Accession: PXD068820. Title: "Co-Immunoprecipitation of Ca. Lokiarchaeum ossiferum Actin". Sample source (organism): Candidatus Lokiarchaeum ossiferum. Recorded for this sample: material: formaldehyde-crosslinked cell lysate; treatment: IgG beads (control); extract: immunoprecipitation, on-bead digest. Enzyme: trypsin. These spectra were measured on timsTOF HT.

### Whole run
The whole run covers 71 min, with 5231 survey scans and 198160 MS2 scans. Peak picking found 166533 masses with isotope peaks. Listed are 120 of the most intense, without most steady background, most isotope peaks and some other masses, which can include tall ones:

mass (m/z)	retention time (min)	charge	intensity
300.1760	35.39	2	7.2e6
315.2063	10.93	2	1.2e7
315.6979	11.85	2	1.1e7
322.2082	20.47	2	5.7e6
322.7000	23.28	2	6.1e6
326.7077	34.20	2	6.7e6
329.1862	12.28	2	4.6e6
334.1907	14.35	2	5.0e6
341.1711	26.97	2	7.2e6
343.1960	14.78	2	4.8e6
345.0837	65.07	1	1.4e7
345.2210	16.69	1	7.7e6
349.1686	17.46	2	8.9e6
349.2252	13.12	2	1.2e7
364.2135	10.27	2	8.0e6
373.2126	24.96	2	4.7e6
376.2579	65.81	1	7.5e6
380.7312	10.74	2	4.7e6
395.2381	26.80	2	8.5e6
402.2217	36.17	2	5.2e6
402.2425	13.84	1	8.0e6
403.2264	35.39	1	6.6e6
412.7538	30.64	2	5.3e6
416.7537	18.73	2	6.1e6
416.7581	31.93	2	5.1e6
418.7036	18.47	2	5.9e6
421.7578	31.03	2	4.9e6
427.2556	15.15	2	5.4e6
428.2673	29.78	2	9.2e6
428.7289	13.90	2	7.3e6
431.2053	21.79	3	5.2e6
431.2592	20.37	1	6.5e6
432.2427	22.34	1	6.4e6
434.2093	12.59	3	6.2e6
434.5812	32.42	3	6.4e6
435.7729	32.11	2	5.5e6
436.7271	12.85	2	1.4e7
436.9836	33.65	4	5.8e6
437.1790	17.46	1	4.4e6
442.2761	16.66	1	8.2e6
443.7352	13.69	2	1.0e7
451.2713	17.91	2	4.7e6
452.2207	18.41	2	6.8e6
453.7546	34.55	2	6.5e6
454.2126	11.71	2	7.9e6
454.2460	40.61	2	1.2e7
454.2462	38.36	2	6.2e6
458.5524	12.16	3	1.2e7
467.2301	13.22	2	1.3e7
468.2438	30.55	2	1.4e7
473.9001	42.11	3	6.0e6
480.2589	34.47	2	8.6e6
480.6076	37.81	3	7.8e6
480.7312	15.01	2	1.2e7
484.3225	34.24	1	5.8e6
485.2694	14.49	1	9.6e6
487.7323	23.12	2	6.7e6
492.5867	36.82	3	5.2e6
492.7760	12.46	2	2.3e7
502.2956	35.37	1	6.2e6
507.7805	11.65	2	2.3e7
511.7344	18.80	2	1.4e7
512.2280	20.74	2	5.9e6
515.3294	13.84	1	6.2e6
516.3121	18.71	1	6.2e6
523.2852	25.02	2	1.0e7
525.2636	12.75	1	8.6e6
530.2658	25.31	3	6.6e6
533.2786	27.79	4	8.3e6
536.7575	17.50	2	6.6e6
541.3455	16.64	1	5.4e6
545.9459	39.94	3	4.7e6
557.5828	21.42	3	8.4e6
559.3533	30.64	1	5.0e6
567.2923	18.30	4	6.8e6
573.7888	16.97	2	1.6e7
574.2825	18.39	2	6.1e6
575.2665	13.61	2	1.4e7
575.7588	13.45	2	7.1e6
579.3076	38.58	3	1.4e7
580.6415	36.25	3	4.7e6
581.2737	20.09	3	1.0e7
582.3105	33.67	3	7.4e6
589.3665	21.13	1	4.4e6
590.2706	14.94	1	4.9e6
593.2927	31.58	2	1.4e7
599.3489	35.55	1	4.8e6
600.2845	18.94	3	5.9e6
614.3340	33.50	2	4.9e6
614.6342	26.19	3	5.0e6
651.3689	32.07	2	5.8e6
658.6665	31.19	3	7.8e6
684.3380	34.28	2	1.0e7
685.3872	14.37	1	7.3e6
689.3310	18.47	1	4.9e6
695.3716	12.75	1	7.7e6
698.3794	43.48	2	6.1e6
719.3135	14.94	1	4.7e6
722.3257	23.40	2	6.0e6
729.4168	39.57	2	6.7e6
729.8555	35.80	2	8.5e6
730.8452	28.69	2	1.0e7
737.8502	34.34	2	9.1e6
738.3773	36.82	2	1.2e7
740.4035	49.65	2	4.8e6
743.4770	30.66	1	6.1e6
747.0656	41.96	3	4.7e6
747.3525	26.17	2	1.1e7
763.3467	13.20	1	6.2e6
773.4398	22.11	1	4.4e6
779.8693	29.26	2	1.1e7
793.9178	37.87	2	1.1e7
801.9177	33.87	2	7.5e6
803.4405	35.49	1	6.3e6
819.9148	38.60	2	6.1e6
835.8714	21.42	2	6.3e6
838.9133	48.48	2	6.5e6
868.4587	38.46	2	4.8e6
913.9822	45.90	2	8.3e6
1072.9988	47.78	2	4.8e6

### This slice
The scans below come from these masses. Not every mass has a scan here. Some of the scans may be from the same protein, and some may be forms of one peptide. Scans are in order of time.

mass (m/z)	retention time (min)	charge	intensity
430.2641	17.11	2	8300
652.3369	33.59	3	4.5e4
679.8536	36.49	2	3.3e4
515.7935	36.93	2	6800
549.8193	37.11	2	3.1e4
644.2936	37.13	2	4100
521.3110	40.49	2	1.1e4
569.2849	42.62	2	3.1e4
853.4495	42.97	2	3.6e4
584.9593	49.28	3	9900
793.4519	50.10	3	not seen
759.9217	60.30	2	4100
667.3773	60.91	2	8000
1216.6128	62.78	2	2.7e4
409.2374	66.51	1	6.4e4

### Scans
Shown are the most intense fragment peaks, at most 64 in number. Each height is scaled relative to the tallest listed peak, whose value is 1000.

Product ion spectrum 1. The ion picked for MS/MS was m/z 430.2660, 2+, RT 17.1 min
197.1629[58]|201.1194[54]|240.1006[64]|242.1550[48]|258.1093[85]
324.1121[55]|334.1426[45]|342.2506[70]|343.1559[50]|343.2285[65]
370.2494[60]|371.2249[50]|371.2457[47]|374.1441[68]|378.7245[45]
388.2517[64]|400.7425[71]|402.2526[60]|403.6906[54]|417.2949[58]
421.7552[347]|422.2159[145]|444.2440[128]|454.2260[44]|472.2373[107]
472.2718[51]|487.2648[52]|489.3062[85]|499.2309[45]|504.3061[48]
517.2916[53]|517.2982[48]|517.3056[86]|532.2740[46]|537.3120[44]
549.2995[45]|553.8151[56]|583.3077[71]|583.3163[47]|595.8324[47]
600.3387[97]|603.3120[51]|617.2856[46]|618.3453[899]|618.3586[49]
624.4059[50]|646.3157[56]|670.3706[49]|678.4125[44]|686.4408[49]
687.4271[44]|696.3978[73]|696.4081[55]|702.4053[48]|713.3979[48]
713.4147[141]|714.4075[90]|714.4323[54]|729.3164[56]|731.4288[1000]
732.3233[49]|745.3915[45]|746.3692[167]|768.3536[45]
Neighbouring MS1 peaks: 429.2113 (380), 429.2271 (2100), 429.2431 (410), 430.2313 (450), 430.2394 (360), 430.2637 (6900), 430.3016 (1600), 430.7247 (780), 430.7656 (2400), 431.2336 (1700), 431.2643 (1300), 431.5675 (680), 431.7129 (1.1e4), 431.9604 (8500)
Top candidate: KLTEQLK
Conf.: 99%
Peak assignments:
- 258.1093: internal EQ
- 343.2285: b3
- 371.2249: y3-NH3
- 388.2517: y3
- 421.7552: precursor-NH3 2+
- 472.2373: internal LTEQ
- 472.2718: b4
- 517.2982: y4
- 583.3077: b5-NH3
- 600.3387: b5
- 618.3453: y5
- 696.3978: b6-NH3
- 713.4147: b6
- 714.4075: y6-NH3
- 731.4288: y6

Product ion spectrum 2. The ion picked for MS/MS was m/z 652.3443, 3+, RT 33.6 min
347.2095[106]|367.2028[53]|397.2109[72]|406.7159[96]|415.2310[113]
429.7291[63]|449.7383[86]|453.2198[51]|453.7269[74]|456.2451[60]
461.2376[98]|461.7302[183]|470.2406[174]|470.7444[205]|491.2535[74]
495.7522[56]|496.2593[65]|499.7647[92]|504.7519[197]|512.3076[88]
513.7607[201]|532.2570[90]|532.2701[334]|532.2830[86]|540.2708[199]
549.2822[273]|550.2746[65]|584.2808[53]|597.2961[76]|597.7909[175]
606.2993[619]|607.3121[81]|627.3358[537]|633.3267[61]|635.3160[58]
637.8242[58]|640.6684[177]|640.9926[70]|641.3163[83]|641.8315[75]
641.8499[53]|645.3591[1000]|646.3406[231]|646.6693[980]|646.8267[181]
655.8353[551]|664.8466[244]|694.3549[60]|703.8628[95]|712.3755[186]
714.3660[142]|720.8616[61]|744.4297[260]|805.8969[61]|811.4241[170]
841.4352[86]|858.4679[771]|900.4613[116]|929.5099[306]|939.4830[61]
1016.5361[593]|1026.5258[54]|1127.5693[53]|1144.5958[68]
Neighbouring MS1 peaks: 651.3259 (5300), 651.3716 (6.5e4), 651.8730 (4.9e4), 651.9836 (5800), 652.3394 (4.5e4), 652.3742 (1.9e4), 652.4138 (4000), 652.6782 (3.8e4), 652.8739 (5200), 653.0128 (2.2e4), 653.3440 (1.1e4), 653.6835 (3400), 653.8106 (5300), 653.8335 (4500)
Top candidate: no peptide assigned

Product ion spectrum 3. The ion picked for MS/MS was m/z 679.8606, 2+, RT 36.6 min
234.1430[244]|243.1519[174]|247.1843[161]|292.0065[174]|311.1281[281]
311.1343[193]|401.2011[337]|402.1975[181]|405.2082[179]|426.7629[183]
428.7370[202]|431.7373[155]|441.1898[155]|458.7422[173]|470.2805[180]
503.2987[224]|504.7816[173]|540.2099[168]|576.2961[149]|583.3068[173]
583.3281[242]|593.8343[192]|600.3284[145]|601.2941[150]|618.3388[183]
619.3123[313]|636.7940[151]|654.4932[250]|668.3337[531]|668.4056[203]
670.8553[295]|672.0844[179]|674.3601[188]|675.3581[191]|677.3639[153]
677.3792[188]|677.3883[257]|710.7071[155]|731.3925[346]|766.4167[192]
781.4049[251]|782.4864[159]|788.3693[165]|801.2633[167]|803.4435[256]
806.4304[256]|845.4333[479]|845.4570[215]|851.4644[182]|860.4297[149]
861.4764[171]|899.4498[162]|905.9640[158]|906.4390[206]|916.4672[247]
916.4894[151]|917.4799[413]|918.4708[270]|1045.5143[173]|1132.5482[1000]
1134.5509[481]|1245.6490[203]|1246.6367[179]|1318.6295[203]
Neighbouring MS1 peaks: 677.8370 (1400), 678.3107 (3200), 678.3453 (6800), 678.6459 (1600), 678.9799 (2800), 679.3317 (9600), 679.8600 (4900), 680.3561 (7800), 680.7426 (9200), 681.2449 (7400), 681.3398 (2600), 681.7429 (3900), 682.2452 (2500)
Top candidate: ILSEANIDINEK
Conf.: 99%
Peak assignments:
- 401.2011: internal LSEA
- 458.7422: y8 2+
- 670.8553: precursor-H2O 2+
- 731.3925: y6
- 845.4333: y7
- 899.4498: y8-NH3
- 916.4672: y8
- 1045.5143: y9
- 1132.5482: y10
- 1245.6490: y11

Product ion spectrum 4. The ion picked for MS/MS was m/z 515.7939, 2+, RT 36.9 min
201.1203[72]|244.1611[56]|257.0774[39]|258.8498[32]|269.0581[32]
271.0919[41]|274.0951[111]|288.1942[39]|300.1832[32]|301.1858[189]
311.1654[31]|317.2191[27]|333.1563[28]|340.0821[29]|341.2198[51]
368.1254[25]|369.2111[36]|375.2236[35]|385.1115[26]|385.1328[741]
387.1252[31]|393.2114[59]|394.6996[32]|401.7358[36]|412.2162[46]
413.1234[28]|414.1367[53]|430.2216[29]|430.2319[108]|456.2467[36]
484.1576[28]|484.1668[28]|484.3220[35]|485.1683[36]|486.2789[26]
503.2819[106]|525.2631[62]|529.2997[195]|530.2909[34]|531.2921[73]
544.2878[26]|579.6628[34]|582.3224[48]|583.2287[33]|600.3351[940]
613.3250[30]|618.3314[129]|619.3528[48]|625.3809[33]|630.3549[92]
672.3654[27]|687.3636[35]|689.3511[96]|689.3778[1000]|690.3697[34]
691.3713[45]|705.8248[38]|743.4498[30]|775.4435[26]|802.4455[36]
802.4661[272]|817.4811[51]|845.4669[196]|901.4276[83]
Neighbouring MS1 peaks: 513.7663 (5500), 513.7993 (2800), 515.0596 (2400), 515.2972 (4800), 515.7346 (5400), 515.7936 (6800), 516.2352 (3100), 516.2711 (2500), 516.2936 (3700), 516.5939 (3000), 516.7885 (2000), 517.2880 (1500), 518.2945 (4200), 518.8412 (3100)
Top candidate: EVISVQDLK
Conf.: 30%
Peak assignments:
- 201.1203: a2
- 375.2236: y3
- 401.7358: y7 2+
- 456.2467: internal VQDL
- 503.2819: y4
- 689.3778: y6
- 802.4661: y7

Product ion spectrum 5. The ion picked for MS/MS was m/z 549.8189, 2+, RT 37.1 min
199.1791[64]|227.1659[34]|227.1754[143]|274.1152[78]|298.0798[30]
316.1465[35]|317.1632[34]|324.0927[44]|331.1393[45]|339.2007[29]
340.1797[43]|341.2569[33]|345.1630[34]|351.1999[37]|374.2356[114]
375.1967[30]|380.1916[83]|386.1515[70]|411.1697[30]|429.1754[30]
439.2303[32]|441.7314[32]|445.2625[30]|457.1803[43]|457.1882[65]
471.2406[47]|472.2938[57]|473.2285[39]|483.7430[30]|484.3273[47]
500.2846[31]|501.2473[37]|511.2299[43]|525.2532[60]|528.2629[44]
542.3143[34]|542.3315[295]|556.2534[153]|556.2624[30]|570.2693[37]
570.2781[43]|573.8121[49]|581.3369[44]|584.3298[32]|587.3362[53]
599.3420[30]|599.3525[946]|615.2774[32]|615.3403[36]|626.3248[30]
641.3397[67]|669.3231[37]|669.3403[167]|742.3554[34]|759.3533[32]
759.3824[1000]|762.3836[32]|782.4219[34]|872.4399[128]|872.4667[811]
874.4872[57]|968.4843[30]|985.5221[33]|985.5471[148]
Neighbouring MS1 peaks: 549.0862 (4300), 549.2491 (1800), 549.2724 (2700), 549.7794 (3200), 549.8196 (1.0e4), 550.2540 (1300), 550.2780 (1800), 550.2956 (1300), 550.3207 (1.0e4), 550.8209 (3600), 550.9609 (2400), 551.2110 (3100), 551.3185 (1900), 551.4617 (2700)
Top candidate: ILLC[+57.0215]GPAAVGK
Conf.: 99%
Peak assignments:
- 199.1791: a2
- 227.1754: b2
- 339.2007: internal PAAV
- 374.2356: y4
- 380.1916: y8 2+
- 386.1515: internal C[+57.0215]GPA
- 472.2938: a4
- 500.2846: b4
- 542.3315: y6
- 599.3525: y7
- 742.3554: y8-NH3
- 759.3824: y8
- 872.4667: y9
- 985.5471: y10

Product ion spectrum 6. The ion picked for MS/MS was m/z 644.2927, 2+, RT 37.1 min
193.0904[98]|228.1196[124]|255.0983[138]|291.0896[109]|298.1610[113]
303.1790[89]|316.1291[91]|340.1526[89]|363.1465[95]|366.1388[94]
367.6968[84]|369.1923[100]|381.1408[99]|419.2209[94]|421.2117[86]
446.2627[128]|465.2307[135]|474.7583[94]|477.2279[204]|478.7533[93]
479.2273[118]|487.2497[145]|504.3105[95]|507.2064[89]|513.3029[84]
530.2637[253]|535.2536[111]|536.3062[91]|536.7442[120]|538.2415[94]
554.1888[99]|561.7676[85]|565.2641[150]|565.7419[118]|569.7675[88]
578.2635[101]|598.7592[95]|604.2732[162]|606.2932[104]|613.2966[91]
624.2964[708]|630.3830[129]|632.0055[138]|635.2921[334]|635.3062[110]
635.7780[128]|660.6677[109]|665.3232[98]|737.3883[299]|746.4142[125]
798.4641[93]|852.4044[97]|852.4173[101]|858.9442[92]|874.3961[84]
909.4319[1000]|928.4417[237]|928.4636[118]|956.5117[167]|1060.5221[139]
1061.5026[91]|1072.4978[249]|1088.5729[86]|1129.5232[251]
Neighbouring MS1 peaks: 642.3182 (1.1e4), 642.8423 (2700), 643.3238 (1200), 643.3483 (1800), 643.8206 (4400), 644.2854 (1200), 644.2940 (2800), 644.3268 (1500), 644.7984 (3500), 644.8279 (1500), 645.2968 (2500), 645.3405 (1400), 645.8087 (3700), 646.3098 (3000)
Top candidate: GTGYGDIFDSQK
Conf.: 99%
Peak assignments:
- 369.1923: y6 2+
- 477.2279: y4
- 536.7442: y9 2+
- 565.2641: y10 2+
- 606.2932: y5-H2O
- 624.2964: y5
- 635.2921: precursor-H2O 2+
- 635.7780: precursor-NH3 2+
- 737.3883: y6
- 852.4044: y7
- 909.4319: y8
- 1072.4978: y9
- 1129.5232: y10

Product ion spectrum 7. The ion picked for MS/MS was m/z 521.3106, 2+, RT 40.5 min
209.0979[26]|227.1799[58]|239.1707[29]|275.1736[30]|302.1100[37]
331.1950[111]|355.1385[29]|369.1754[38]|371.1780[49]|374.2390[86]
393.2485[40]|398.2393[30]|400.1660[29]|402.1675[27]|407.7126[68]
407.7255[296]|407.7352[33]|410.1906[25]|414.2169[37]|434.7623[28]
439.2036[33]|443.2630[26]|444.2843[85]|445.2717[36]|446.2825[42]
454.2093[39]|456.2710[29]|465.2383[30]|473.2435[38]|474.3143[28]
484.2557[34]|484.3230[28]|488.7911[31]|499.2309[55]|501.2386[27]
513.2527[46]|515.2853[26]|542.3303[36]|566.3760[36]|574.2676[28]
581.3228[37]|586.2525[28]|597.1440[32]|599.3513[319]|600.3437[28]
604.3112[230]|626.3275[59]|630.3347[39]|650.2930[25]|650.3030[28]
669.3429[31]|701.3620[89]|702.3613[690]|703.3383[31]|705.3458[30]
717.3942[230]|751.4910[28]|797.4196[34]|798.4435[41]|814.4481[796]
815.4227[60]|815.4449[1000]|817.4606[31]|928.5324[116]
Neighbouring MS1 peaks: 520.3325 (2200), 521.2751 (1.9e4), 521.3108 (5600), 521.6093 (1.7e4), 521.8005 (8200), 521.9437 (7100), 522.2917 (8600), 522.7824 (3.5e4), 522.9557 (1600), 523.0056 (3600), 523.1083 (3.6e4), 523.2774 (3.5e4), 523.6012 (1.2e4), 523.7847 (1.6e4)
Compared with scan 5, this peptide measures about 57.02 Da lighter. The peaks in common include scan 5's b2, y4, y6 and y7. Moved by the same mass: that scan's b4 to 443.2630, y8 to 702.3613, y9 to 815.4449, y10 to 928.5324.
Top candidate: ILLCGPAAVGK
Conf.: 99%
Peak assignments:
- 227.1799: b2
- 371.1780: internal LCGP
- 374.2390: y4
- 443.2630: b4
- 445.2717: y5
- 542.3303: y6
- 599.3513: y7
- 702.3613: y8
- 815.4449: y9
- 928.5324: y10

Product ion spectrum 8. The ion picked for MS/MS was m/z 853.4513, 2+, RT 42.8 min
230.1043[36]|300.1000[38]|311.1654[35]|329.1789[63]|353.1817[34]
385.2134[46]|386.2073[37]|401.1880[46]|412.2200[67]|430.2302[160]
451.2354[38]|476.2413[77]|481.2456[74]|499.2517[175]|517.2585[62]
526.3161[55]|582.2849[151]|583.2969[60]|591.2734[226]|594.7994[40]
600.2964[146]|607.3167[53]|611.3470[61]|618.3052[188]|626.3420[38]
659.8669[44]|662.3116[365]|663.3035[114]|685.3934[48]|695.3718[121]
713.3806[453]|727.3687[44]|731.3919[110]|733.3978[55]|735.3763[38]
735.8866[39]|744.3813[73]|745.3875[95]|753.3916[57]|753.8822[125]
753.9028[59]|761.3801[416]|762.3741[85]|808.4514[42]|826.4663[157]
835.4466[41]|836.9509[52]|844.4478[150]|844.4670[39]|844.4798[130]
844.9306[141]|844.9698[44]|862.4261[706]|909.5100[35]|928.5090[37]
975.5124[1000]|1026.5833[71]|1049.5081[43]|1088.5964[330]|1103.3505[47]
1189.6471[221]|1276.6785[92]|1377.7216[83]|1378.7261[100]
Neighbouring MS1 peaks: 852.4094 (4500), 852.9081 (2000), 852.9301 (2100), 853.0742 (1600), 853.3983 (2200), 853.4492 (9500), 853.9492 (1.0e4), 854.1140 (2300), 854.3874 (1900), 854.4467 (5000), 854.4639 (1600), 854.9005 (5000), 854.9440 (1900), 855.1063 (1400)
Top candidate: SLQTSTILTVADNSGAK
Conf.: 99%
Peak assignments:
- 329.1789: b3
- 412.2200: b4-H2O
- 430.2302: b4
- 476.2413: y5
- 499.2517: b5-H2O
- 517.2585: b5
- 591.2734: y6
- 600.2964: b6-H2O
- 618.3052: b6
- 662.3116: y7
- 713.3806: b7-H2O
- 731.3919: b7
- 744.3813: y15-H2O 2+
- 753.3916: y15 2+
- 761.3801: y8
- 826.4663: b8-H2O
- 844.4478: precursor-H2O 2+
- 844.4798: b8
- 844.9306: precursor-NH3 2+
- 862.4261: y9
- 928.5090: b9-NH3
- 975.5124: y10
- 1026.5833: b10-H2O
- 1088.5964: y11
- 1189.6471: y12
- 1276.6785: y13
- 1377.7216: y14
- 1378.7261: y14 isotope

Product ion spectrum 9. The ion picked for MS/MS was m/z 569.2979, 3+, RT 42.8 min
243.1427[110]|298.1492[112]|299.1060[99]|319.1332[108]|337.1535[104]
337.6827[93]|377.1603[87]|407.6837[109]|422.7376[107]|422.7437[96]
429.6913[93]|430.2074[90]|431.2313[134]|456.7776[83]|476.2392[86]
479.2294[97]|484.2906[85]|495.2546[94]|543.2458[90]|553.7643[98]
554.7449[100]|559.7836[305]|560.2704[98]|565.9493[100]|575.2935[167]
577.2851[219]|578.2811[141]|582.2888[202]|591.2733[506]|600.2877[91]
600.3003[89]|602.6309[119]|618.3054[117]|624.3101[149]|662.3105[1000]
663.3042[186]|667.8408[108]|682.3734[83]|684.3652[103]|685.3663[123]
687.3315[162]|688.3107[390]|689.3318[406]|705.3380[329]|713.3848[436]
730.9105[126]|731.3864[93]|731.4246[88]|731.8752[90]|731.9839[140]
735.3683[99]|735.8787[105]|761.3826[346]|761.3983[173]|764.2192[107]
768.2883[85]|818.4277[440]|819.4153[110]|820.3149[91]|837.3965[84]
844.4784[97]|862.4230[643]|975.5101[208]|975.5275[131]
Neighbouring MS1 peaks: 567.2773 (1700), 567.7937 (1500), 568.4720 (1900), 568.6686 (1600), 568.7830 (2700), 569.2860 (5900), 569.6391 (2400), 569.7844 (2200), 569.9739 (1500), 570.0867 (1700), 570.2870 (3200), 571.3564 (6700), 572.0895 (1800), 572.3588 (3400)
Same neutral mass as scan 8, at another charge and at about the same time. Recurring here: that scan's b7, b8, y5, y6, y7, y8, y9 and y10.
Top candidate: SLQTSTILTVADNSGAK
Conf.: 90%
Peak assignments:
- 476.2392: y5
- 591.2733: y6
- 600.3003: b6-H2O
- 618.3054: b6
- 662.3105: y7
- 713.3848: b7-H2O
- 731.3864: b7
- 761.3826: y8
- 844.4784: b8
- 862.4230: y9
- 975.5101: y10

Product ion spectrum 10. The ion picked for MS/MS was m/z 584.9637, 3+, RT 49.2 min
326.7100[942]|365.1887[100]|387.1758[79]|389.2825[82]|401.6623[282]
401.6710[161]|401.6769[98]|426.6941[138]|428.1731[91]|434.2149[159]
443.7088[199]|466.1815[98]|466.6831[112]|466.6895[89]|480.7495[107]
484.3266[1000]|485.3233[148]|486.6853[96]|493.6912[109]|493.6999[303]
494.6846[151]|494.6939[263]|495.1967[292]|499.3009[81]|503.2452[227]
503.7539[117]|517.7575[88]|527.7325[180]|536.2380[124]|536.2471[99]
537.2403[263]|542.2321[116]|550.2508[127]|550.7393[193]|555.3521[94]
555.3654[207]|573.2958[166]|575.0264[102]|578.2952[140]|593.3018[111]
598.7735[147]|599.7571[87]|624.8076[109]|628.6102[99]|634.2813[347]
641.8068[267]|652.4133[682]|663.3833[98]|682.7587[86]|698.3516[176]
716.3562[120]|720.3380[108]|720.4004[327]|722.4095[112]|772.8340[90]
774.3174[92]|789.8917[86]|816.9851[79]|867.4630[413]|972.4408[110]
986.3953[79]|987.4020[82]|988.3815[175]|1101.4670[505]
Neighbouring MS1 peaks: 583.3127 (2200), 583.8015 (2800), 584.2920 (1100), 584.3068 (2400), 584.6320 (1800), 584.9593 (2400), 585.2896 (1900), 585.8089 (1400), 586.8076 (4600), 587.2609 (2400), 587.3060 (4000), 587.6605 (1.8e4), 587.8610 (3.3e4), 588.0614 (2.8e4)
Top candidate: HQHSGPLEFGELVFR
Conf.: 90%
Peak assignments:
- 443.7088: b8 2+
- 537.2403: b10-NH3 2+
- 663.3833: y5
- 716.3562: b13 2+
- 720.4004: y6
- 789.8917: b14 2+
- 867.4630: y7

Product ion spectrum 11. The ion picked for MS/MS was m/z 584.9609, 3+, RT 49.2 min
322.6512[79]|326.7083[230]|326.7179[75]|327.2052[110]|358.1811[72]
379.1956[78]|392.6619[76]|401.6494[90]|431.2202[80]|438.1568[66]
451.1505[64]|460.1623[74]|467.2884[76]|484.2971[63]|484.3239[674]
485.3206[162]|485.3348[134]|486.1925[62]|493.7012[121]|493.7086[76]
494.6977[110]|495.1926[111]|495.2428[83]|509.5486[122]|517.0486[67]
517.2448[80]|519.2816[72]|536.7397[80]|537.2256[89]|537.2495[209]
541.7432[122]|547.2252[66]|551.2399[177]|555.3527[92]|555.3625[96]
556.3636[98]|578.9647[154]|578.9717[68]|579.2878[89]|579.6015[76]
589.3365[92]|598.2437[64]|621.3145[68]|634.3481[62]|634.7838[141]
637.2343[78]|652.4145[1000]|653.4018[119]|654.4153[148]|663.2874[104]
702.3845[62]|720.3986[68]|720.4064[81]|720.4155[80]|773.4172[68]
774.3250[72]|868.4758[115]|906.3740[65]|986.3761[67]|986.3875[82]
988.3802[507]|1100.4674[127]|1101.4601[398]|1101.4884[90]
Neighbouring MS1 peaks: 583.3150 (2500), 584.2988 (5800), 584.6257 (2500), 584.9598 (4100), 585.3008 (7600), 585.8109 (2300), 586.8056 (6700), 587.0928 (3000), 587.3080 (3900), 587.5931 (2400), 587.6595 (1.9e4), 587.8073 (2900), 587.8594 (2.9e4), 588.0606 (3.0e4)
Top candidate: HQHSGPLEFGELVFR
Conf.: 60%
Peak assignments:
- 322.6512: b6 2+
- 379.1956: b7 2+
- 517.2448: b9 2+
- 537.2495: b10-NH3 2+
- 578.9647: precursor-H2O 3+
- 579.2878: precursor-NH3 3+
- 702.3845: y6-H2O
- 720.4064: y6

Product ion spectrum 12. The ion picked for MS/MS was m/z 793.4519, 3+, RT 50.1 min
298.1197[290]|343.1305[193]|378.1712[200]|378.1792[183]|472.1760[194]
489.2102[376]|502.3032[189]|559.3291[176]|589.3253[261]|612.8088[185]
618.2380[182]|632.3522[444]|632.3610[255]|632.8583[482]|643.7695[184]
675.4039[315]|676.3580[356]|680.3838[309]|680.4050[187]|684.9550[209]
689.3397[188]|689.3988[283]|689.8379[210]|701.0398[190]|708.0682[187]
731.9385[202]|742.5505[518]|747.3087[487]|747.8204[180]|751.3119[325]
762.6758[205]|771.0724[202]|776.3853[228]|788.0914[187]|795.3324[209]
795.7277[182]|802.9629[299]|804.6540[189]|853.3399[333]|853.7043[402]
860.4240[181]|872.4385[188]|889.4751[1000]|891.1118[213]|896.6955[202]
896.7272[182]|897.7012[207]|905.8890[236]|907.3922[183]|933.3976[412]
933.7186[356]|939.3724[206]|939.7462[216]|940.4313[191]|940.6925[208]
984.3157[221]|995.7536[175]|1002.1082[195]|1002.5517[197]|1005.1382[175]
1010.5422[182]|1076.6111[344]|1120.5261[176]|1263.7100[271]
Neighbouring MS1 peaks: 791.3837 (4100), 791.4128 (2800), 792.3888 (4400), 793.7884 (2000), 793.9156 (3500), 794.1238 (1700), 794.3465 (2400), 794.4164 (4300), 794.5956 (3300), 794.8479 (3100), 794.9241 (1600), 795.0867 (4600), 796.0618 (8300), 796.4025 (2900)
Top candidate: LNLLNKPVQAGDIINVSGSNLAK
Conf.: 60%
Peak assignments:
- 589.3253: y6
- 632.3522: b12 2+
- 632.8583: b12 2+ isotope
- 676.3580: y7
- 680.3838: b13-NH3 2+
- 872.4385: y9-NH3
- 889.4751: y9
- 1002.5517: y10

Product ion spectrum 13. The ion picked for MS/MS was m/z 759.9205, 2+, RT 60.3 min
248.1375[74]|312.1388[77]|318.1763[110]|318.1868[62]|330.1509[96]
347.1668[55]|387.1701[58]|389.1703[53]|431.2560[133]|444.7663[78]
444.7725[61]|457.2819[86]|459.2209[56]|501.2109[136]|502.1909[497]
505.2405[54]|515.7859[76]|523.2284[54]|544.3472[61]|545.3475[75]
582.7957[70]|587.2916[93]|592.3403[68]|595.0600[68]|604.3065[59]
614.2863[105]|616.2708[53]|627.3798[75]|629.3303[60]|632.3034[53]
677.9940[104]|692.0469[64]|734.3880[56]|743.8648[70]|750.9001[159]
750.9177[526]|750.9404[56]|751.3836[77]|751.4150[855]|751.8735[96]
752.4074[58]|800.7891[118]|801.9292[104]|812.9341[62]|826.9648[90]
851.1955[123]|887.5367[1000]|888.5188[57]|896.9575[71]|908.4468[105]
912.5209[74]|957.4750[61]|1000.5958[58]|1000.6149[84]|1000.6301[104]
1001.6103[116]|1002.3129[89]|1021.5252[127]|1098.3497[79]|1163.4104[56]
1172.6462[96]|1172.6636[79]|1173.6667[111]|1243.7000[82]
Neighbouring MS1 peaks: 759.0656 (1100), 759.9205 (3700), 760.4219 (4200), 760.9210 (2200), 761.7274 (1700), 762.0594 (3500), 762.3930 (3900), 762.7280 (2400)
Top candidate: QFAGDIPFVLIGNK
Conf.: 99%
Peak assignments:
- 248.1375: a2
- 318.1763: y3
- 347.1668: b3
- 387.1701: b4-NH3
- 431.2560: y4
- 457.2819: internal IPFV
- 501.2109: b5-H2O
- 502.1909: b5-NH3
- 544.3472: y5
- 604.3065: a6
- 614.2863: b6-H2O
- 627.3798: internal PFVLIG
- 632.3034: b6
- 750.9177: precursor-H2O 2+
- 751.4150: precursor-NH3 2+
- 887.5367: y8
- 957.4750: b9-H2O
- 1000.6149: y9
- 1172.6636: y11
- 1173.6667: y11 isotope
- 1243.7000: y12

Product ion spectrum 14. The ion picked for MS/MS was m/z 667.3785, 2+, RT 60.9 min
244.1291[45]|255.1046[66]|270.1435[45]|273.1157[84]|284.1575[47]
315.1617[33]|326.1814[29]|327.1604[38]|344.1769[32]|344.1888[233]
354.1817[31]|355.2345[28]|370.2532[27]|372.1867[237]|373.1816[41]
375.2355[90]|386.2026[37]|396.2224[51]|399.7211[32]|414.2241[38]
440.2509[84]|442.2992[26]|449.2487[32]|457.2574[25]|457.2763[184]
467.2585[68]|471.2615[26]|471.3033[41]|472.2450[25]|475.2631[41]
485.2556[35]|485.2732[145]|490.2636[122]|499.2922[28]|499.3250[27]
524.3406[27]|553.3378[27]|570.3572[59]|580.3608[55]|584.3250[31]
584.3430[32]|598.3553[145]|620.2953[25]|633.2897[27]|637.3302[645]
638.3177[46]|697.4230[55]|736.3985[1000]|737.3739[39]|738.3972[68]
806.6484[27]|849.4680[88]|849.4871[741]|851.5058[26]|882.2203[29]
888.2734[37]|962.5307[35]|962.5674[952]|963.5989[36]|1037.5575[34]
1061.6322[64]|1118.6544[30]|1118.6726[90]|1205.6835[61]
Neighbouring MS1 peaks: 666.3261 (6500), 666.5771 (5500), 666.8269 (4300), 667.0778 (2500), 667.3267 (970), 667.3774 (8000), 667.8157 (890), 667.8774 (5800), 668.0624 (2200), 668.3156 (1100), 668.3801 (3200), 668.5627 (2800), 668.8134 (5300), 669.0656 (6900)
Top candidate: GASGVLLVFDLSR
Conf.: 99%
Peak assignments:
- 244.1291: internal SGV
- 255.1046: b4-H2O
- 273.1157: b4
- 354.1817: b5-H2O
- 372.1867: b5
- 375.2355: y3
- 457.2763: a6
- 467.2585: b6-H2O
- 472.2450: y4-H2O
- 485.2732: b6
- 490.2636: y4
- 570.3572: a7
- 598.3553: b7
- 620.2953: y5-NH3
- 637.3302: y5
- 697.4230: b8
- 736.3985: y6
- 849.4871: y7
- 962.5674: y8
- 1061.6322: y9
- 1118.6544: y10
- 1205.6835: y11

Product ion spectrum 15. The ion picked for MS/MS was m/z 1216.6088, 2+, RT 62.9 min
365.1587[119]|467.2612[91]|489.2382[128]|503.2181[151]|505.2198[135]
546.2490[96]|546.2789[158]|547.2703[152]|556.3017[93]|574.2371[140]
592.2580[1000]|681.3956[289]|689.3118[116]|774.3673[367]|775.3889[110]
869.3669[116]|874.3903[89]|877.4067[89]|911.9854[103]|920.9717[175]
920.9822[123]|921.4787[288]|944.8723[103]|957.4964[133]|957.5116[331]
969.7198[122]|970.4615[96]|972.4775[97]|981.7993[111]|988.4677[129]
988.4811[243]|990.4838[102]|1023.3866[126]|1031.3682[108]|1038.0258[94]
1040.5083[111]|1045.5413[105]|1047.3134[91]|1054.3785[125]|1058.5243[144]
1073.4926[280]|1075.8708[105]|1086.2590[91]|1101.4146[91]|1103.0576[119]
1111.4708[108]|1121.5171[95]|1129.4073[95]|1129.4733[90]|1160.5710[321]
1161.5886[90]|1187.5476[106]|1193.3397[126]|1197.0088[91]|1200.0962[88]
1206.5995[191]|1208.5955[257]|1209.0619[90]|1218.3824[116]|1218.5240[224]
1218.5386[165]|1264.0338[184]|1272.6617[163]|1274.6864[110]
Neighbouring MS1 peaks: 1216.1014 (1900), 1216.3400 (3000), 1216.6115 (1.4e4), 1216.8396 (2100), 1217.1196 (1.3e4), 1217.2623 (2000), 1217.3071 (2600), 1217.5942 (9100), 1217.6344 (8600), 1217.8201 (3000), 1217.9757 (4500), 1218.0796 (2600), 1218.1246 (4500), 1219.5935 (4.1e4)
Top candidate: EVEYAPGQIATLSIWDIGGQER
Conf.: 90%
Peak assignments:
- 467.2612: internal PGQIA
- 489.2382: y4
- 503.2181: b4-H2O
- 592.2580: b5
- 689.3118: b6
- 774.3673: y7
- 874.3903: b8
- 911.9854: y17-H2O 2+
- 920.9822: y17 2+
- 970.4615: b9-NH3
- 1038.0258: y19 2+
- 1040.5083: b10-H2O
- 1058.5243: b10
- 1160.5710: y10
- 1272.6617: b12

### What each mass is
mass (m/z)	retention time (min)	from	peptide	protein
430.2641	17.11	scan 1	KLTEQLK	Transcription elongation factor Elf1 like protein (A0ABY6HQY0)
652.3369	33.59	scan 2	unknown	-
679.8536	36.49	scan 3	ILSEANIDINEK	thyX
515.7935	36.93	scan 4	EVISVQDLK (only a guess)	Gamma-glutamylcyclotransferase AIG2-like domain-containing protein (A0ABY6HNE1), if the peptide is right
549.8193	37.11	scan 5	ILLC[+57.0215]GPAAVGK	GTP-binding protein (A0ABY6HXM2)
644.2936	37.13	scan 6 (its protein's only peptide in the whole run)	GTGYGDIFDSQK	Protein archease (A0ABY6HUX4) (rests on one peptide)
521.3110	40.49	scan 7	ILLCGPAAVGK	GTP-binding protein (A0ABY6HXM2)
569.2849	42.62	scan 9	SLQTSTILTVADNSGAK	rpl14
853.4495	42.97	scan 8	SLQTSTILTVADNSGAK	rpl14
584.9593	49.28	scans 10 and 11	HQHSGPLEFGELVFR	thyX
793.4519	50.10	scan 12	LNLLNKPVQAGDIINVSGSNLAK (uncertain)	VCP-like ATPase (A0ABY6HYW3), if the peptide is right
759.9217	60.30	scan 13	QFAGDIPFVLIGNK	GTP-binding protein (A0ABY6HXM2)
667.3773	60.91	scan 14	GASGVLLVFDLSR	GTP-binding protein (A0ABY6HXM2)
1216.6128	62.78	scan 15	EVEYAPGQIATLSIWDIGGQER	GTP-binding protein (A0ABY6HXM2)
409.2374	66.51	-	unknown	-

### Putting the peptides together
- Scans 3 and 10: 2 peptides of Flavin-dependent thymidylate synthase (thyX, A0ABY6HSG3). These scans cover residues 65-79 and 250-261 of its 304 residues. Scan 11 may belong here too.
- Scans 5, 7, 13, 14 and 15: 4 peptides of GTP-binding protein (NEF87_004396, A0ABY6HXM2). These scans cover residues 8-18, 46-67, 78-90 and 106-119 of its 175 residues.